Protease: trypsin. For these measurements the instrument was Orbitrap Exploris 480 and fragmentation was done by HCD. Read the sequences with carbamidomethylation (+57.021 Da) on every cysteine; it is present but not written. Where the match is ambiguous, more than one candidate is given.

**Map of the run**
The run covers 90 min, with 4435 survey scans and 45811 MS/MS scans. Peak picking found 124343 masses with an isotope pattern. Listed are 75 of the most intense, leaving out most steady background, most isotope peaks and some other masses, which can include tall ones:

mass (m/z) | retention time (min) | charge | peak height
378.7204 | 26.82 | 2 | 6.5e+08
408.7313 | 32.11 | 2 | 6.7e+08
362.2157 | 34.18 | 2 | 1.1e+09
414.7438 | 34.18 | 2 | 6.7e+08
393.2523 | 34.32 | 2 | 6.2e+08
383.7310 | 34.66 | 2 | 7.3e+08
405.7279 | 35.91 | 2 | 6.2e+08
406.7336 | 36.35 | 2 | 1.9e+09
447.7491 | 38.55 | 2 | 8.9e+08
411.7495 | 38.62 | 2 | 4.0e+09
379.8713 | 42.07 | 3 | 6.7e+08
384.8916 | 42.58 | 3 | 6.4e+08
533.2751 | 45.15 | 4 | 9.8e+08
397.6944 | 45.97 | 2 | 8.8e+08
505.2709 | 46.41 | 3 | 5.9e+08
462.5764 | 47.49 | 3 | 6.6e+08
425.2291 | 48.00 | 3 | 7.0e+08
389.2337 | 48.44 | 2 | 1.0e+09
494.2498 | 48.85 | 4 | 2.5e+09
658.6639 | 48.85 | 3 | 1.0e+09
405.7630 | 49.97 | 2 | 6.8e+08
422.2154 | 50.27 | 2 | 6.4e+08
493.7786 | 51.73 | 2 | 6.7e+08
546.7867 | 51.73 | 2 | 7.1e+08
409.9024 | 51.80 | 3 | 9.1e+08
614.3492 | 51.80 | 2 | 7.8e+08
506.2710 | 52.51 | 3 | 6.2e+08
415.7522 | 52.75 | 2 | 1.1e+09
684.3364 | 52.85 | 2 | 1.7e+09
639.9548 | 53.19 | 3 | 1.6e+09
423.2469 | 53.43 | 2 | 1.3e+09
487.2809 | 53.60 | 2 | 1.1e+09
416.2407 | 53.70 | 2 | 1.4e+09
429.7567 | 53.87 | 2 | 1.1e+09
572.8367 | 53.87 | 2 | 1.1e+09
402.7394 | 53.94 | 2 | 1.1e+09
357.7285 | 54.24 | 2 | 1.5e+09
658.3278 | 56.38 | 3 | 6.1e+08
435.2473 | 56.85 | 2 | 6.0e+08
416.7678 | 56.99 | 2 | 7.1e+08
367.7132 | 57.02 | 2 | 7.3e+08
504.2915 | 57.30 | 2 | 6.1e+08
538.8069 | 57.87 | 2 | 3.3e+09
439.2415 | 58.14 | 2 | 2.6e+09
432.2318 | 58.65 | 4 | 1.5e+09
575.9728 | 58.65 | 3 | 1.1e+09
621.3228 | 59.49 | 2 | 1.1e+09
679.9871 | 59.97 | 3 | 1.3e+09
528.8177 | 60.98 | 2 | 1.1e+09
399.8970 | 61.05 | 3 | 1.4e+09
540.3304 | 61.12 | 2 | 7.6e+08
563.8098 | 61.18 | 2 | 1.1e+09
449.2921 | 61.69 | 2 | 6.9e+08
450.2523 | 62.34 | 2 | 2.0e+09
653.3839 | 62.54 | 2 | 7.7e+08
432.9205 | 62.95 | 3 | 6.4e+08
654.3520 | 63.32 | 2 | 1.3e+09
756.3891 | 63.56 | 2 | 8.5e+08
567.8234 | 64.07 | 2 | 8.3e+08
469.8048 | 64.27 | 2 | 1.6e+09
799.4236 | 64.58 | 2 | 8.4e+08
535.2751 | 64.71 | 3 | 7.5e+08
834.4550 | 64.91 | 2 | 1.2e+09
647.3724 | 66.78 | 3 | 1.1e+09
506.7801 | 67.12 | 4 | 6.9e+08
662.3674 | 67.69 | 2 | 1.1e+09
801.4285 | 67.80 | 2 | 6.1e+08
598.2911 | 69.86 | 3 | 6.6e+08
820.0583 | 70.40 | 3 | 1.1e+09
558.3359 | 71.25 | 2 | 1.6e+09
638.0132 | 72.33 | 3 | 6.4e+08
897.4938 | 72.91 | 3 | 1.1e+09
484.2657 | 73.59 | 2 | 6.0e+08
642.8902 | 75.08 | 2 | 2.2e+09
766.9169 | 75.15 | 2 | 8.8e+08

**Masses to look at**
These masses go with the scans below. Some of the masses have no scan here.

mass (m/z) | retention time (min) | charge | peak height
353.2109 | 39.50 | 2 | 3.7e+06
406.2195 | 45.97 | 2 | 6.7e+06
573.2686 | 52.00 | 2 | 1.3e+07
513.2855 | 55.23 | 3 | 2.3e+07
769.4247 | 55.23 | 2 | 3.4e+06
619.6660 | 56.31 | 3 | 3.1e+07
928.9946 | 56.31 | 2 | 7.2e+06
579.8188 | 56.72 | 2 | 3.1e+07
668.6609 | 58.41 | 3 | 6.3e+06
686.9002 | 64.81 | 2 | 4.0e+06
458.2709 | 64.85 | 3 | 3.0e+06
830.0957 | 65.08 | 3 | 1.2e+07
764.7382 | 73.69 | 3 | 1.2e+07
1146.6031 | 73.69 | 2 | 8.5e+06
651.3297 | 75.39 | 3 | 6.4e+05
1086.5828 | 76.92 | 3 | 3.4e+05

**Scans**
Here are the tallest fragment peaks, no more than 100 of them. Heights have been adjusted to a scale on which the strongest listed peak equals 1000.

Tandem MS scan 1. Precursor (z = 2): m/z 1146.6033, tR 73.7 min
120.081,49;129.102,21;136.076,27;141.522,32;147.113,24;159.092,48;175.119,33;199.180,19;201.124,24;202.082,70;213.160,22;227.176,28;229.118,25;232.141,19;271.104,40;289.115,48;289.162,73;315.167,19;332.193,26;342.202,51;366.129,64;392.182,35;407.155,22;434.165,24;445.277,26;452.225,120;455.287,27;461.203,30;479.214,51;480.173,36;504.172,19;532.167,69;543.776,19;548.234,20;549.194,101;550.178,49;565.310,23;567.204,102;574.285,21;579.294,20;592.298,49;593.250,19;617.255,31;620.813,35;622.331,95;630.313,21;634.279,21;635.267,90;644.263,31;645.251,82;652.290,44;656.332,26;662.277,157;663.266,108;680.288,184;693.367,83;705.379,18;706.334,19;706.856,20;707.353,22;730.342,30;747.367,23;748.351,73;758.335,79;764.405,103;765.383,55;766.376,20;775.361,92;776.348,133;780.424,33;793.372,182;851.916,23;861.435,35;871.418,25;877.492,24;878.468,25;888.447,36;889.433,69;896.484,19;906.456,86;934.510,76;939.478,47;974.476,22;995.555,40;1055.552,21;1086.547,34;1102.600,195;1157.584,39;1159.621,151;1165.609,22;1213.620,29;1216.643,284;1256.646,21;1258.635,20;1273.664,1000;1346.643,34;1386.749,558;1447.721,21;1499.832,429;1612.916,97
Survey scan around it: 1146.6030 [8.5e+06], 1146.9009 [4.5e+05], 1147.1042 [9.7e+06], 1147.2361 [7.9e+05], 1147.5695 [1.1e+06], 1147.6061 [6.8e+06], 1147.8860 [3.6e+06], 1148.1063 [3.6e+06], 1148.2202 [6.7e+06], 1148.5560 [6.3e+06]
Fragment matches:
y1 175.119
y2 232.141
y3 289.162
y4 452.225
y5 565.310
y6 622.331
y7 693.367
y8 764.405
y9 877.492
y10 934.510
y12 1102.600
y13 1159.621
y14 1216.643
y15 1273.664
y16 1386.749
y17 1499.832
y18 1612.916
b2 202.082
b3 289.115
b5 567.204
b6 680.288
b7 793.372
b8 906.456
y15-NH3 1256.646
b3-H2O 271.104
b4-H2O 434.165
b5-H2O 549.194
b5-NH3 550.178
b6-H2O 662.277
b6-NH3 663.266
b7-H2O 775.361
b7-NH3 776.348
b8-H2O 888.447
b8-NH3 889.433
a6 652.290
a7 765.383
int(LI-CO) 199.180
int(DL-CO) 201.124
int(LI) 227.176
int(DL) 229.118
int(DLI) 342.202
int(SYD) 366.129
int(YDL) 392.182
int(DLII) 455.287
int(SYDL) 479.214
int(NSYD) 480.173
imm. Y 136.076
Proposed peptide: SNSYDLIIIGGGPAGLAAGIYGGR 0.99

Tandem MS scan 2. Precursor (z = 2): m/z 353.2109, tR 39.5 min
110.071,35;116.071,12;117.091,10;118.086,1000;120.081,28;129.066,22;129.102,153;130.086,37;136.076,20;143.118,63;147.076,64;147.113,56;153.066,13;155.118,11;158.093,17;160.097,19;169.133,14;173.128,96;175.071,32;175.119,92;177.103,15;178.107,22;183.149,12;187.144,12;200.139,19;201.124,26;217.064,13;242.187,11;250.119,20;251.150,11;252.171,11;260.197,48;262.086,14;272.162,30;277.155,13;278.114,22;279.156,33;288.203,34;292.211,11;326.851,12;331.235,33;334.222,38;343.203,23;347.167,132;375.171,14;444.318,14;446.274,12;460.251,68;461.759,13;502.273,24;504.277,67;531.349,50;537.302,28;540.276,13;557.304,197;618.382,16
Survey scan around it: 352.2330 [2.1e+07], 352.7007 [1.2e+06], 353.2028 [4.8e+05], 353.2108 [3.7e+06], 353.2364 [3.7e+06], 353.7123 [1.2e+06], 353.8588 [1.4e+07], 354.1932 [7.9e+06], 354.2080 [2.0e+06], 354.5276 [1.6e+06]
Fragment matches:
y1 147.113
y2 260.197
y3 331.235
y4 444.318
y5 531.349
y6 618.382
b2 175.071
y1-H2O 129.102
y1-NH3 130.086
y2-H2O 242.187
a2 147.076
Proposed peptide: SSSIALK 0.90
Probably co-isolated: M(ox)NIKPLGDR, 3+, precursor 353.86. Ions: y1 175.119, b2 262.086, y3 347.167, b3 375.171, y4 460.251, y5 557.304

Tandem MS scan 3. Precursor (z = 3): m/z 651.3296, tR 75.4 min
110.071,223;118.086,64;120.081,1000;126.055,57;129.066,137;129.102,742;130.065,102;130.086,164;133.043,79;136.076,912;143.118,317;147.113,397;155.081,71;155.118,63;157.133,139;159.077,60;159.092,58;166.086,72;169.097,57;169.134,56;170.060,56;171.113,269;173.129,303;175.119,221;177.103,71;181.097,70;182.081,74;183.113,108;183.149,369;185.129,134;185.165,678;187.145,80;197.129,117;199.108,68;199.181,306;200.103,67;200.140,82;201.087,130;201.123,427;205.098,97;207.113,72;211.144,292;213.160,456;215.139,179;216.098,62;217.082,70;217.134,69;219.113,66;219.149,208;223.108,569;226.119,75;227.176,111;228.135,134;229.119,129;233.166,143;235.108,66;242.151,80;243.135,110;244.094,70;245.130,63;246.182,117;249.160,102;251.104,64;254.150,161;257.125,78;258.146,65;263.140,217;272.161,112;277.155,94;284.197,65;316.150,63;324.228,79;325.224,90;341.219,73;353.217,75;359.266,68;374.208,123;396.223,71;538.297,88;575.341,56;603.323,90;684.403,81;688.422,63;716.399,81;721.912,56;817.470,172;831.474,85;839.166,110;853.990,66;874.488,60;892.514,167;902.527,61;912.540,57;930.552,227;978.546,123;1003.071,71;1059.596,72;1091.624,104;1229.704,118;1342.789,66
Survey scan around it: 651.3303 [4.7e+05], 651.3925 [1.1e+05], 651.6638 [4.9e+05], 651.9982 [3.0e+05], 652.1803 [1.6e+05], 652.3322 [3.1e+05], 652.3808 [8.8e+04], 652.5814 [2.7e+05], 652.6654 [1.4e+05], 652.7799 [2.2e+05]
Fragment matches: none made
Proposed peptide: no confident match

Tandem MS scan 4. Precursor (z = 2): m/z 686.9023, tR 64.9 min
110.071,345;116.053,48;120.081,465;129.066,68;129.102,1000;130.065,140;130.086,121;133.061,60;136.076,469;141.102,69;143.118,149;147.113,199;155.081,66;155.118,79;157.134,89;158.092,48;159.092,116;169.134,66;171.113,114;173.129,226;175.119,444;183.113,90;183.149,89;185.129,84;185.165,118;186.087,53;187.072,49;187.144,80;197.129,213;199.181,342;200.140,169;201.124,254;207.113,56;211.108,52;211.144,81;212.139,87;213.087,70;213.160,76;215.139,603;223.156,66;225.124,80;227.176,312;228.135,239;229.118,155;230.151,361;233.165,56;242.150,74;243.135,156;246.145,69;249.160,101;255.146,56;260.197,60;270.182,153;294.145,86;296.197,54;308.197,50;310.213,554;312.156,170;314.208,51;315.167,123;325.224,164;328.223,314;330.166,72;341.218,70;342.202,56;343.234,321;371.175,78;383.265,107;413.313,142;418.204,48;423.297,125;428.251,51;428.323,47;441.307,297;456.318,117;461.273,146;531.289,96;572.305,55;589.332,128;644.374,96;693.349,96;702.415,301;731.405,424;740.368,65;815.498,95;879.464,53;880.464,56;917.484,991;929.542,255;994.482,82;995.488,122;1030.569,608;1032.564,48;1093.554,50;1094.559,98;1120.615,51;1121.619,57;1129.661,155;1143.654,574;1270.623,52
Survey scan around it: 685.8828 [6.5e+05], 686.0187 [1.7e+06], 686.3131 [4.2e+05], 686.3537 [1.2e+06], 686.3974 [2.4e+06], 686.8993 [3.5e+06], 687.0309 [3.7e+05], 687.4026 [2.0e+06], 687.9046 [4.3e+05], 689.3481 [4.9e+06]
Fragment matches:
y1 175.119
y3 418.204
y4 531.289
y5 644.374
y6 731.405
y7 917.484
y8 1030.569
y9 1143.654
b2 230.151
b3 343.234
b4 456.318
y1-NH3 158.092
b2-H2O 212.139
b3-H2O 325.224
a4 428.323
int(SIL-H2O) 296.197
int(SIL) 314.208
imm. W 159.092
Proposed peptide: TKLIWSILQDR 0.99

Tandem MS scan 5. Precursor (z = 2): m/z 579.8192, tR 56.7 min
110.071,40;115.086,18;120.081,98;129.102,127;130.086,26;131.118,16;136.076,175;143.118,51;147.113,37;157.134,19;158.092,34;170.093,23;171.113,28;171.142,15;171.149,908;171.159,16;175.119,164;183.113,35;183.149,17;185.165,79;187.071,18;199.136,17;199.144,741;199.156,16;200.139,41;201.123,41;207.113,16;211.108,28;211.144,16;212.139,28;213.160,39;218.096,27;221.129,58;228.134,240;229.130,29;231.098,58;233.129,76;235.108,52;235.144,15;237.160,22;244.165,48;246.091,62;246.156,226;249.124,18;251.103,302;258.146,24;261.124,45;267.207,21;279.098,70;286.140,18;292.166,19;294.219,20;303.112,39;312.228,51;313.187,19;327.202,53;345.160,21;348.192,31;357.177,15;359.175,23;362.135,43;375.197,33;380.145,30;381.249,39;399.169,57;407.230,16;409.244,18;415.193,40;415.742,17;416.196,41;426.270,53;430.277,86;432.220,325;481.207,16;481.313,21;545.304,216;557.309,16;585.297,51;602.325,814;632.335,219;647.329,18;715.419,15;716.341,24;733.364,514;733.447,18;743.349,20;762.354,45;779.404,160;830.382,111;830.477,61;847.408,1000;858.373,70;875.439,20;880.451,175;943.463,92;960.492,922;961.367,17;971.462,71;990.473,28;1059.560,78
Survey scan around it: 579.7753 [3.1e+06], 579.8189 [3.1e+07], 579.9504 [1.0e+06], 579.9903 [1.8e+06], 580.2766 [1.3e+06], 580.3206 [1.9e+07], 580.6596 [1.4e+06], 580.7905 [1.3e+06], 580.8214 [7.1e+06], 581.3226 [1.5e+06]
Fragment matches:
y1 175.119
y2 246.156
y3 375.197
y4 432.220
y5 545.304
y6 602.325
y7 733.364
y8 847.408
y9 960.492
y10 1059.560
b2 199.144
b3 312.228
b4 426.270
b5 557.309
y1-NH3 158.092
y2-NH3 229.130
y4-NH3 415.193
y6-NH3 585.297
y7-NH3 716.341
y8-NH3 830.382
y9-NH3 943.463
b3-H2O 294.219
b4-NH3 409.244
a2 171.149
int(GI-CO) 143.118
int(GI) 171.113
int(VI-CO) 185.165
int(GE) 187.071
int(IN-CO) 200.139
int(VI) 213.160
int(NM-CO) 218.096
int(IN) 228.134
int(NM) 246.091
int(NMG) 303.112
int(VIN) 327.202
int(GIGE) 357.177
int(INM) 359.175
int(INMG) 416.196
Proposed peptide: VVINMGIGEAR 0.99

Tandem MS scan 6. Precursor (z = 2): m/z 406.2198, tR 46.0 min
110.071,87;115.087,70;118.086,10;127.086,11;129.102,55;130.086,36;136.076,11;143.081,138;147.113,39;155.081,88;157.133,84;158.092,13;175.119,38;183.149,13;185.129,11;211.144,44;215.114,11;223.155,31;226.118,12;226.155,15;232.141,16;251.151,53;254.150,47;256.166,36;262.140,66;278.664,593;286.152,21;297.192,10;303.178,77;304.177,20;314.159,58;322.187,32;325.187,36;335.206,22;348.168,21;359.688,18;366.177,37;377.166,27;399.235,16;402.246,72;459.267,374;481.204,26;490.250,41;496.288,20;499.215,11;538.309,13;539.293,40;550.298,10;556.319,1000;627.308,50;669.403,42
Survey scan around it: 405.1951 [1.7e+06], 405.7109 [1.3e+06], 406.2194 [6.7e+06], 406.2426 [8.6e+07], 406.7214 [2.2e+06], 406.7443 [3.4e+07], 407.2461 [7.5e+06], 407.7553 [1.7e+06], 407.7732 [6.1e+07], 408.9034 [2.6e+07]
Fragment matches:
y1 147.113
y2 262.140
y3 377.166
y4 490.250
y5 627.308
y5(2+) 314.159
b2 185.129
b3 322.187
b5 550.298
y1-H2O 129.102
y1-NH3 130.086
b3-H2O 304.177
a2 157.133
imm. H 110.071
Proposed peptide: AIHLDDK 0.80

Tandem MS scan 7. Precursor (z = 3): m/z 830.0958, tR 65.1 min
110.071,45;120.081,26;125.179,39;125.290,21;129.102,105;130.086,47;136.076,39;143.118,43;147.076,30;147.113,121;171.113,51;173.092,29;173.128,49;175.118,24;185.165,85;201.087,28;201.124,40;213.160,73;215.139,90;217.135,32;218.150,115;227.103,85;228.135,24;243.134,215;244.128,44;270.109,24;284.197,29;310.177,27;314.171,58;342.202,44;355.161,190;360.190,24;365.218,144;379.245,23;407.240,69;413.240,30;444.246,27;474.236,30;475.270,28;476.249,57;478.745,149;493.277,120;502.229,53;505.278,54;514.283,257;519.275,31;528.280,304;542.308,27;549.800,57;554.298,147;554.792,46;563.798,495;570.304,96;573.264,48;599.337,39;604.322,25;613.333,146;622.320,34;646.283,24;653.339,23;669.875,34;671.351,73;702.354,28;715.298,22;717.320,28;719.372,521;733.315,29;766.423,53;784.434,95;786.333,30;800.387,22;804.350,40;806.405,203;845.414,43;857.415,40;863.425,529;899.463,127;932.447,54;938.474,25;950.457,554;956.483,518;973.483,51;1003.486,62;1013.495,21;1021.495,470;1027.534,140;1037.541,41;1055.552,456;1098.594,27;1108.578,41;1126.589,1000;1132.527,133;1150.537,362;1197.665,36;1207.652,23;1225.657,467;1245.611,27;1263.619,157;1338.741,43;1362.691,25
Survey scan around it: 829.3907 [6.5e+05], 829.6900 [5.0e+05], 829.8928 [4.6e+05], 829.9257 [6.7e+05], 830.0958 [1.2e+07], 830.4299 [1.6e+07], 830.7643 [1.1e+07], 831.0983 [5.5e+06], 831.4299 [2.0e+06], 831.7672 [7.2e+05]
Fragment matches:
y1 147.113
y2 218.150
y3 365.218
y4 493.277
y5 622.320
y6 719.372
y6(2+) 360.190
y7 806.405
y8 863.425
y9 950.457
y10 1021.495
y11 1150.537
y12 1263.619
y13 1362.691
b4 407.240
b5 570.304
b6 671.351
b7 784.434
b8 899.463
b9 956.483
b9(2+) 478.745
b10 1055.552
b10(2+) 528.280
b11 1126.589
b11(2+) 563.798
b12 1225.657
b12(2+) 613.333
b13 1338.741
b13(2+) 669.875
y1-NH3 130.086
y2-NH3 201.124
y4-H2O 475.270
y4-NH3 476.249
y8-H2O 845.414
y9-H2O 932.447
y10-H2O 1003.486
y11-H2O 1132.527
y12-H2O 1245.611
b6-H2O 653.339
b7-H2O 766.423
b9-H2O 938.474
b10-H2O 1037.541
b10-H2O(2+) 519.275
b11-H2O 1108.578
b11-H2O(2+) 554.792
b12-H2O 1207.652
b12-H2O(2+) 604.322
a2 129.102
a4 379.245
a5 542.308
a11 1098.594
a12 1197.665
int(GL-CO) 143.118
int(GL) 171.113
int(EA-CO) 173.092
int(VI-CO) 185.165
int(EA) 201.087
int(VI) 213.160
int(TI) 215.139
int(PE) 227.103
int(GVA) 228.135
int(IE) 243.134
int(AVI) 284.197
int(IEA) 314.171
int(VIE) 342.202
int(PEQ) 355.161
int(AVIE) 413.240
int(PEQF) 502.229
int(PEQFA) 573.264
imm. H 110.071
imm. F 120.081
imm. Y 136.076
Proposed peptide: VGLHYTIDGVAVIEASGSPEQFAK 0.99

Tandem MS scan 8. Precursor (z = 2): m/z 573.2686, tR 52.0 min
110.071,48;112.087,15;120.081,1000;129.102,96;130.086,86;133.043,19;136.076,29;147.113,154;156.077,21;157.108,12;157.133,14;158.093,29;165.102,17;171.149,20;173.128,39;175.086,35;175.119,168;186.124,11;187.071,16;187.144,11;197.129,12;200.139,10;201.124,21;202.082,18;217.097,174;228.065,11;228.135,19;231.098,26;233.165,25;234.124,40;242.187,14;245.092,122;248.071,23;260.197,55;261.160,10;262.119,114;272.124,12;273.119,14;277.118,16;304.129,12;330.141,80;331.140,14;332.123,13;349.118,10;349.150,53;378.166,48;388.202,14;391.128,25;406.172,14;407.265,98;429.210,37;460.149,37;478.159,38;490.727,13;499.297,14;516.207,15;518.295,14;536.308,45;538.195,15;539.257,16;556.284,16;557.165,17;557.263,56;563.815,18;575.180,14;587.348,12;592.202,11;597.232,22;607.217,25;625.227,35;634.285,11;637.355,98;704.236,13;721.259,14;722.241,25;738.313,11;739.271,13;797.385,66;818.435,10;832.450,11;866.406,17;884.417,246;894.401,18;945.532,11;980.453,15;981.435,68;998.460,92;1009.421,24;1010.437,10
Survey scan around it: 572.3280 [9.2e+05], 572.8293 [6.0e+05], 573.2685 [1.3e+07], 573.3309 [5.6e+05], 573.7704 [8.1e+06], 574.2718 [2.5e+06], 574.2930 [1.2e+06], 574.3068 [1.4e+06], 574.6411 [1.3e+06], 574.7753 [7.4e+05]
Fragment matches:
y1 147.113
y2 260.197
y3 407.265
y4 536.308
y5 637.355
y6 797.385
y7 884.417
y8 998.460
b2 262.119
b3 349.150
b6 739.271
y1-H2O 129.102
y1-NH3 130.086
y2-H2O 242.187
y4-H2O 518.295
y7-H2O 866.406
y8-H2O 980.453
y8-NH3 981.435
y8-H2O(2+) 490.727
b2-NH3 245.092
b3-H2O 331.140
b3-NH3 332.123
b6-H2O 721.259
b6-NH3 722.241
a2 234.124
int(NS) 202.082
int(TE) 231.098
int(FI-CO) 233.165
int(SC) 248.071
int(FI) 261.160
int(EF) 277.118
int(SCT) 349.118
int(TEF) 378.166
int(CTE) 391.128
int(SCTE) 478.159
int(CTEF) 538.195
imm. F 120.081
imm. C(cam) 133.043
Proposed peptide: FNSCTEFIK 0.99

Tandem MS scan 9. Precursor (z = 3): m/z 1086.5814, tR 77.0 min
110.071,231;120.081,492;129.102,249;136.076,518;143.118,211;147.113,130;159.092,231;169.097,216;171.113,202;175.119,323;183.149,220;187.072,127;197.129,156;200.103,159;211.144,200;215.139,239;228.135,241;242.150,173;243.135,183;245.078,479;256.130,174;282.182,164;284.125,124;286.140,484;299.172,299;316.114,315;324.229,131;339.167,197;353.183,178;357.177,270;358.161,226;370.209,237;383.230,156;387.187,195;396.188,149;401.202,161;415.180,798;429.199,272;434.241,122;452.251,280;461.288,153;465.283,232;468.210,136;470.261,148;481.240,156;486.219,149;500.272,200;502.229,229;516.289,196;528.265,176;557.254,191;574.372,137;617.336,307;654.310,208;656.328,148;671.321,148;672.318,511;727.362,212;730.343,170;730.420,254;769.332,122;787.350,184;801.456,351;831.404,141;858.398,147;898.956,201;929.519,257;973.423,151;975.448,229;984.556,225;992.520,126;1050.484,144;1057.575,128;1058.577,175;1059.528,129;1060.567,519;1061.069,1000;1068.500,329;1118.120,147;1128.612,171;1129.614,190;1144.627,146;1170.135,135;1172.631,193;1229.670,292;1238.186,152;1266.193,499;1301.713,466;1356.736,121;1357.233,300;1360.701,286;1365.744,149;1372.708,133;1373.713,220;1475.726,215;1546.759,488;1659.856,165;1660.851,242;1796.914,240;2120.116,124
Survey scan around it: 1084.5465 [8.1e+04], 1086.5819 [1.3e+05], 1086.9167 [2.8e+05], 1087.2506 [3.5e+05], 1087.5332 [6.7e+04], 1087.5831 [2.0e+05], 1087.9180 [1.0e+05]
Fragment matches:
y1 175.119
y4 516.289
y5 617.336
y6 730.420
y7 801.456
y8 929.519
y9 1057.575
y10 1128.612
y11 1229.670
y12 1360.701
y13 1475.726
y14 1546.759
y15 1659.856
y16 1796.914
y16(2+) 898.956
y19 2120.116
y19(2+) 1060.567
y23(2+) 1266.193
y24(2+) 1301.713
y25(2+) 1365.744
b2 171.113
b3 286.140
b4 415.180
b5 528.265
b6 656.328
b7 727.362
y21-NH3(2+) 1172.631
y25-H2O(2+) 1356.736
y25-NH3(2+) 1357.233
a2 143.118
a4 387.187
a5 500.272
int(AGL) 242.150
int(GLQ) 299.172
int(ADE) 316.114
int(IPL) 324.229
int(DEI) 358.161
int(IQAG) 370.209
int(ADEI) 429.199
int(PLLH) 461.288
int(DEIQ) 486.219
int(PLLHI) 574.372
imm. H 110.071
y19(2+) M+1 1061.069
y10 M+1 1129.614
y15 M+1 1660.851
Proposed peptide: VADEIQAGLQIPLLHIADMTAQQALTNNIR 0.99

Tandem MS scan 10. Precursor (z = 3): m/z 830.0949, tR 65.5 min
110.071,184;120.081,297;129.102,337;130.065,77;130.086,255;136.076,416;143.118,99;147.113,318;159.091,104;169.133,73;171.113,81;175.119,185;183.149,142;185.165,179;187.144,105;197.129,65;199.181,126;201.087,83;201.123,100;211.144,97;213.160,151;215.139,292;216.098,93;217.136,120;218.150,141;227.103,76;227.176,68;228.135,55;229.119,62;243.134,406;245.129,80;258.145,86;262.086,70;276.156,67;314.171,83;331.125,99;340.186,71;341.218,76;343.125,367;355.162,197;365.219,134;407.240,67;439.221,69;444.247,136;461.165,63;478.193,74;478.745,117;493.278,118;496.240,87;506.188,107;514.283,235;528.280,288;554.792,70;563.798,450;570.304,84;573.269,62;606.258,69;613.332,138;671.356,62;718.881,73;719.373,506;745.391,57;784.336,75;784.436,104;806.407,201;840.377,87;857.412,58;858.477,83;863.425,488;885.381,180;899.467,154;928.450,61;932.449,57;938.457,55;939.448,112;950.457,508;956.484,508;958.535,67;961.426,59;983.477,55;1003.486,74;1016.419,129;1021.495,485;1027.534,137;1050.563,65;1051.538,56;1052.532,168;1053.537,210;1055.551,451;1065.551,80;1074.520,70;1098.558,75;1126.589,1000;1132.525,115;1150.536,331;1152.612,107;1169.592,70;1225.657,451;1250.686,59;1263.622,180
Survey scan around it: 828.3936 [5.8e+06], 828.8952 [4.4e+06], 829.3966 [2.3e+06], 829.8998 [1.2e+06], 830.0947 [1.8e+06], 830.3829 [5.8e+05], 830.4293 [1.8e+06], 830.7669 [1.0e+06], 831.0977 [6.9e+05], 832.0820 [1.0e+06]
Same precursor as scan 7 and at about the same time. Recurring here: scan 7's y4, y6, y7, y8, y9, y10, y11 and y12.
Fragment matches:
y1 147.113
y2 218.150
y3 365.219
y4 493.278
y6 719.373
y7 806.407
y8 863.425
y9 950.457
y10 1021.495
y11 1150.536
y12 1263.622
b4 407.240
b5 570.304
b6 671.356
b7 784.436
b8 899.467
b9 956.484
b9(2+) 478.745
b10 1055.551
b10(2+) 528.280
b11 1126.589
b11(2+) 563.798
b12 1225.657
b12(2+) 613.332
y1-NH3 130.086
y2-NH3 201.123
y9-H2O 932.449
y10-H2O 1003.486
y11-H2O 1132.525
b11-H2O(2+) 554.792
b21-H2O(2+) 1053.537
a2 129.102
int(GL-CO) 143.118
int(GL) 171.113
int(VI-CO) 185.165
int(TI-CO) 187.144
int(TI-H2O) 197.129
int(EA) 201.087
int(VI) 213.160
int(TI) 215.139
int(ASG) 216.098
int(PE) 227.103
int(GVA) 228.135
int(ID) 229.119
int(IE) 243.134
int(IEA) 314.171
int(PEQ) 355.162
int(PEQFA) 573.269
imm. H 110.071
imm. F 120.081
imm. Y 136.076
Proposed peptide: VGLHYTIDGVAVIEASGSPEQFAK 0.99

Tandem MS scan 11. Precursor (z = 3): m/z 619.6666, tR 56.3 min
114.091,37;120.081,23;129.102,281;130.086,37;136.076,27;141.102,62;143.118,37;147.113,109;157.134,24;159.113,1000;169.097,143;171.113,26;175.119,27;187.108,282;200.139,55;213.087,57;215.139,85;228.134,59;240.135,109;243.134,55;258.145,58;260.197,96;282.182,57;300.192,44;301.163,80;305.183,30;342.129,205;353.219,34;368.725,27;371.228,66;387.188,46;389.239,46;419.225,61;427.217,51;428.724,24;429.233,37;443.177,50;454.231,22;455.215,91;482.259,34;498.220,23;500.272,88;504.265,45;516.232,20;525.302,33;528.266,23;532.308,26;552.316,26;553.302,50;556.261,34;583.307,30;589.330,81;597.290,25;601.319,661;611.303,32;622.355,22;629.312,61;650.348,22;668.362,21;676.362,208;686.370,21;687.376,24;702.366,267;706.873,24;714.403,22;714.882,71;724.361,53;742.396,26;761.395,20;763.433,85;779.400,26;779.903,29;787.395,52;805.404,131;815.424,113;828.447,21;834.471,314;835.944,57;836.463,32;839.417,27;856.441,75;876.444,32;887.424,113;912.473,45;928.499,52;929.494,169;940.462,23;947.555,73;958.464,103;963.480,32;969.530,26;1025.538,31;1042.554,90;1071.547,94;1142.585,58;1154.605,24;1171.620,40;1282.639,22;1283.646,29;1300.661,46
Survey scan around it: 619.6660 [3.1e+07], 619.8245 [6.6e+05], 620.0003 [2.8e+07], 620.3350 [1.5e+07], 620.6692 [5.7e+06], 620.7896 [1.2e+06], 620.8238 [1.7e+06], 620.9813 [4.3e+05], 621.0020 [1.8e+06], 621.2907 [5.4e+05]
Fragment matches:
y1 147.113
y2 260.197
y3 389.239
y4 504.265
y5 601.319
y5(2+) 301.163
y6 702.366
y8 929.494
y10 1171.620
y11 1300.661
y12(2+) 714.882
y13(2+) 779.400
y14(2+) 835.944
b2 187.108
b3 300.192
b4 429.233
b6 686.370
b8 928.499
y1-H2O 129.102
y1-NH3 130.086
y3-H2O 371.228
y5-H2O 583.307
y8-NH3 912.473
y11-NH3 1283.646
b2-H2O 169.097
b3-H2O 282.182
b6-H2O 668.362
a2 159.113
int(IN-CO) 200.139
int(PD) 213.087
int(LT) 215.139
int(IN) 228.134
int(EK-H2O) 240.135
int(IE) 243.134
int(EK) 258.145
int(PDE) 342.129
int(EKE) 387.188
int(LTPD) 427.217
int(TPDE) 443.177
int(PDEI) 455.215
int(IEKE) 500.272
int(EKEE) 516.232
y13(2+) M+1 779.903
Proposed peptide: SVIEKEEINLTPDEIK 0.99

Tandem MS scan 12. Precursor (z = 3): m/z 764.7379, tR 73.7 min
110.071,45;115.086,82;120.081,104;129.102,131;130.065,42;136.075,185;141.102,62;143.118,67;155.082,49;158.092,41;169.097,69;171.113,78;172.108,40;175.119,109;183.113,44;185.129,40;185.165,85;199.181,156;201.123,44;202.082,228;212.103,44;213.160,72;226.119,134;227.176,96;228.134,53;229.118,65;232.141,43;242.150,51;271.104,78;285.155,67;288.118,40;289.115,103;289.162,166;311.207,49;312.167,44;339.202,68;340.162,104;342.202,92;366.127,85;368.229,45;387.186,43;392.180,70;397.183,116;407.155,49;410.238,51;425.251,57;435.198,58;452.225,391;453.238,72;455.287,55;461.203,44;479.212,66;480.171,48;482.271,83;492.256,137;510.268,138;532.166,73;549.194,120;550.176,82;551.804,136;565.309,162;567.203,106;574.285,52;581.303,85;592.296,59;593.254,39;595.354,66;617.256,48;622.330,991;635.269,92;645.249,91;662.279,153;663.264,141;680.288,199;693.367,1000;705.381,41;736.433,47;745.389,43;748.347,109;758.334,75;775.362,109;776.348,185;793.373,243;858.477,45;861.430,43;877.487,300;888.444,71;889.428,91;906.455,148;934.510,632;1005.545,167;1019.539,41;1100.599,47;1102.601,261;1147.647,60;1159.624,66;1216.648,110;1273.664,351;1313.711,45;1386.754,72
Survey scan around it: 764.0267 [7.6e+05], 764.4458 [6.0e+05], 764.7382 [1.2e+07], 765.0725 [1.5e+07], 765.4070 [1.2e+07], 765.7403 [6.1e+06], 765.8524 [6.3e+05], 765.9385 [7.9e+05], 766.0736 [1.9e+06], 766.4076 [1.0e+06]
Same neutral mass as scan 1, in a different charge state and at about the same time. Recurring here: that scan's y7, y9, y10, y12, y13, y14, y15 and y16.
Fragment matches:
y1 175.119
y2 232.141
y3 289.162
y4 452.225
y5 565.309
y6 622.330
y7 693.367
y9 877.487
y10 934.510
y11 1005.545
y12 1102.601
y12(2+) 551.804
y13 1159.624
y14 1216.648
y15 1273.664
y16 1386.754
b2 202.082
b3 289.115
b5 567.203
b6 680.288
b7 793.373
b8 906.455
b9 1019.539
y1-NH3 158.092
y4-NH3 435.198
b3-H2O 271.104
b5-H2O 549.194
b5-NH3 550.176
b6-H2O 662.279
b6-NH3 663.264
b7-H2O 775.362
b7-NH3 776.348
b8-H2O 888.444
b8-NH3 889.428
int(PA-CO) 141.102
int(IG-CO) 143.118
int(GP) 155.082
int(PA) 169.097
int(IG) 171.113
int(LA) 185.129
int(LI-CO) 199.181
int(DL-CO) 201.123
int(GGP) 212.103
int(GPA) 226.119
int(LI) 227.176
int(IGG) 228.134
int(DL) 229.118
int(AGL) 242.150
int(IGGG) 285.155
int(PAGL) 339.202
int(DLI) 342.202
int(SYD) 366.127
int(YDL) 392.180
int(PAGLA) 410.238
int(DLII) 455.287
int(SYDL) 479.212
int(NSYD) 480.171
imm. Y 136.075
Proposed peptide: SNSYDLIIIGGGPAGLAAGIYGGR 0.99

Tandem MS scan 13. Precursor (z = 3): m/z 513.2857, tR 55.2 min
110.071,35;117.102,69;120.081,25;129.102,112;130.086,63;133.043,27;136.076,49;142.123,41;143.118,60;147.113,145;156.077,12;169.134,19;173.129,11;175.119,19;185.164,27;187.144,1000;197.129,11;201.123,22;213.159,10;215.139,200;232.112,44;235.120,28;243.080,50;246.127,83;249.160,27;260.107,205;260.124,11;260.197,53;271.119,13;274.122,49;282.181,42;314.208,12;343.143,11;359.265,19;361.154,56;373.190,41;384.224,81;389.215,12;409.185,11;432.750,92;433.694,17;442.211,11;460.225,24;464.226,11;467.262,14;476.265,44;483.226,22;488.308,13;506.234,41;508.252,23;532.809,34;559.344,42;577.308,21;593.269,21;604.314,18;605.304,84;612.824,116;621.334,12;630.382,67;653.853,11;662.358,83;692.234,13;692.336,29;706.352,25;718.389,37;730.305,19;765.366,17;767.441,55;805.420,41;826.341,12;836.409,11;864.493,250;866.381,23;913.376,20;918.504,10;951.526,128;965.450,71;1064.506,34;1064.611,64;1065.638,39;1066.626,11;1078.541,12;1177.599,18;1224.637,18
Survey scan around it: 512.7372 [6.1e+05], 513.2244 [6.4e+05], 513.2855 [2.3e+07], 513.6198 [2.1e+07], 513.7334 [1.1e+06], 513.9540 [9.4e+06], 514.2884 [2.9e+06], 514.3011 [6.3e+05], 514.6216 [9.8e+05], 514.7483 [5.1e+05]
Fragment matches:
y1 147.113
y2 260.197
y3 359.265
y4 488.308
y5 559.344
y6 630.382
y7 767.441
y7(2+) 384.224
y8 864.493
y8(2+) 432.750
y9 951.526
y9(2+) 476.265
y10 1064.611
y10(2+) 532.809
y11 1224.637
y11(2+) 612.824
y12(2+) 662.358
b2 215.139
b3 314.208
y1-H2O 129.102
y1-NH3 130.086
y9-H2O(2+) 467.262
y11-NH3(2+) 604.314
b2-H2O 197.129
a2 187.144
int(LS-CO) 173.129
int(IV-CO) 185.164
int(LS) 201.123
int(IV) 213.159
int(VC-CO) 232.112
int(PH) 235.120
int(CL-CO) 246.127
int(VC) 260.107
int(CL) 274.122
int(CLS-H2O) 343.143
int(CLS) 361.154
int(IVC) 373.190
int(HAAE) 409.185
int(VCLS) 460.225
int(PHAAE) 506.234
int(PHAAEV) 605.304
imm. H 110.071
imm. C(cam) 133.043
Proposed peptide: TIVCLSPHAAEVIK 0.99

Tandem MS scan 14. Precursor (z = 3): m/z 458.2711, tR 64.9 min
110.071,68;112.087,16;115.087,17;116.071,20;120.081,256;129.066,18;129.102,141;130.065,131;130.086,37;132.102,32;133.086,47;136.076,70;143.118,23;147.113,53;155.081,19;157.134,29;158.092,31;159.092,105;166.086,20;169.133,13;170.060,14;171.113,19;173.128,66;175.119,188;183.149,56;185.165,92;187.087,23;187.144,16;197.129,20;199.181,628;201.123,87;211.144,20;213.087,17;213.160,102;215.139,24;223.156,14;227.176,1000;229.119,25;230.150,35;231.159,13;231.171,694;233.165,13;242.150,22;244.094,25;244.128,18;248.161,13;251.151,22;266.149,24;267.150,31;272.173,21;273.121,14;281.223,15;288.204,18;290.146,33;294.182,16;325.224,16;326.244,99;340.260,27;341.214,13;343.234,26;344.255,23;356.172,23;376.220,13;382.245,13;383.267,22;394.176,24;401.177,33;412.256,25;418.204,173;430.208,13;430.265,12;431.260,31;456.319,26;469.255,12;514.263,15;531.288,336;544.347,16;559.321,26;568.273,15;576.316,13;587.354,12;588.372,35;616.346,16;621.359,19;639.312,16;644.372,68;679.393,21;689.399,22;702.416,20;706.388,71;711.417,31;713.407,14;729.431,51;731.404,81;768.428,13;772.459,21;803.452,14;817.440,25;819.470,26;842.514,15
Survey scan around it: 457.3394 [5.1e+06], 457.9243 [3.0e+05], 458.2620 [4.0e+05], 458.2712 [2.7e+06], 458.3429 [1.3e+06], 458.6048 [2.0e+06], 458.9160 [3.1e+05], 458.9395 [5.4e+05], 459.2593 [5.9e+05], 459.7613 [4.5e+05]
Same neutral mass as scan 4, in a different charge state and at about the same time. Shared peaks include that scan's b2, b3, b4, y1, y3, y4, y5 and y6.
Fragment matches:
y1 175.119
y2 290.146
y3 418.204
y4 531.288
y4(2+) 266.149
y5 644.372
y6 731.404
b2 230.150
b3 343.234
b4 456.319
b6 729.431
b7 842.514
y1-NH3 158.092
y2-NH3 273.121
y3-NH3 401.177
y4-NH3 514.263
b3-H2O 325.224
b6-H2O 711.417
imm. R-NH3 112.087
imm. W 159.092
Proposed peptide: TKLIWSILQDR 0.99

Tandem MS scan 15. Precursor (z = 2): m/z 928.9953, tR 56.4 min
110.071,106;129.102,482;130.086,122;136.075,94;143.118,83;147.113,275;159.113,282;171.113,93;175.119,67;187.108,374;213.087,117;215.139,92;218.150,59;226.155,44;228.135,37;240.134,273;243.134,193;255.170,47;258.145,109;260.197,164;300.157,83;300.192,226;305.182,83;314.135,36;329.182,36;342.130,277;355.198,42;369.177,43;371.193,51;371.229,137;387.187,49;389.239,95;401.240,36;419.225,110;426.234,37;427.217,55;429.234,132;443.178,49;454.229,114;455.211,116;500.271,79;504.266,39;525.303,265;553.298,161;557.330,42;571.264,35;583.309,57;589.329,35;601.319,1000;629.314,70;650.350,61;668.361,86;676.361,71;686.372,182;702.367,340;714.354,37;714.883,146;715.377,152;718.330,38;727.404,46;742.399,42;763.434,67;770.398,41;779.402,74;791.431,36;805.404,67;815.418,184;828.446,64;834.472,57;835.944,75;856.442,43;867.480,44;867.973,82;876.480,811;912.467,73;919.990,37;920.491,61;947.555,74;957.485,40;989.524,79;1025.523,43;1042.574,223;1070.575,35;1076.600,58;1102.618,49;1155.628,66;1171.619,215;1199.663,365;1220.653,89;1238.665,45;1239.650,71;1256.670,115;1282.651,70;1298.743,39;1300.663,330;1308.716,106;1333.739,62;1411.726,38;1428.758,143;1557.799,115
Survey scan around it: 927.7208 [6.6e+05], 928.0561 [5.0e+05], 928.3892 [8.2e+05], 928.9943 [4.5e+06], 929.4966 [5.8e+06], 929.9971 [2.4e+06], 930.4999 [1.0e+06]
Same neutral mass as scan 11, at another charge and at about the same time. Recurring here: that scan's y4, y5, y6, y10, y11, y12(2+), y13(2+) and y14(2+).
Fragment matches:
y1 147.113
y2 260.197
y3 389.239
y4 504.266
y5 601.319
y6 702.367
y9 1042.574
y10 1171.619
y11 1300.663
y12 1428.758
y12(2+) 714.883
y13 1557.799
y13(2+) 779.402
y14(2+) 835.944
b2 187.108
b3 300.192
b4 429.234
b5 557.330
b6 686.372
b7 815.418
b10 1155.628
b11 1256.670
y1-H2O 129.102
y1-NH3 130.086
y3-H2O 371.229
y5-H2O 583.309
y8-NH3 912.467
y11-H2O 1282.651
y12-NH3 1411.726
y13-H2O(2+) 770.398
y15-H2O(2+) 876.480
b6-H2O 668.361
b9-NH3 1025.523
b11-H2O 1238.665
b11-NH3 1239.650
a2 159.113
a4 401.240
precursor-H2O(2+) 919.990
precursor-NH3(2+) 920.491
int(PD) 213.087
int(LT) 215.139
int(IN) 228.135
int(EK-H2O) 240.134
int(IE) 243.134
int(EK) 258.145
int(TPD) 314.135
int(NLT) 329.182
int(PDE) 342.130
int(EKE-H2O) 369.177
int(EKE) 387.187
int(NLTP) 426.234
int(LTPD) 427.217
int(TPDE) 443.178
int(PDEI) 455.211
int(IEKE) 500.271
Proposed peptide: SVIEKEEINLTPDEIK 0.99

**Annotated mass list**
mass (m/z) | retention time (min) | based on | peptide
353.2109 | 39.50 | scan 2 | SSSIALK
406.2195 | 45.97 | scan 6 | AIHLDDK (uncertain)
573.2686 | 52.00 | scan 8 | FNSCTEFIK
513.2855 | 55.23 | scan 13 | TIVCLSPHAAEVIK
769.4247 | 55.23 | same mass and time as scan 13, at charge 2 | TIVCLSPHAAEVIK
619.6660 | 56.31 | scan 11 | SVIEKEEINLTPDEIK
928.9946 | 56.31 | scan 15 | SVIEKEEINLTPDEIK
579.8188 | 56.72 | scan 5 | VVINMGIGEAR
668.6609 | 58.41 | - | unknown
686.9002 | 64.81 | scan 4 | TKLIWSILQDR
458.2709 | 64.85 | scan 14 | TKLIWSILQDR
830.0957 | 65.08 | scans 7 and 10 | VGLHYTIDGVAVIEASGSPEQFAK
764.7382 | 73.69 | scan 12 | SNSYDLIIIGGGPAGLAAGIYGGR
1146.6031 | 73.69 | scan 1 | SNSYDLIIIGGGPAGLAAGIYGGR
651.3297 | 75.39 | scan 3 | unknown
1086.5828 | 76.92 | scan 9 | VADEIQAGLQIPLLHIADMTAQQALTNNIR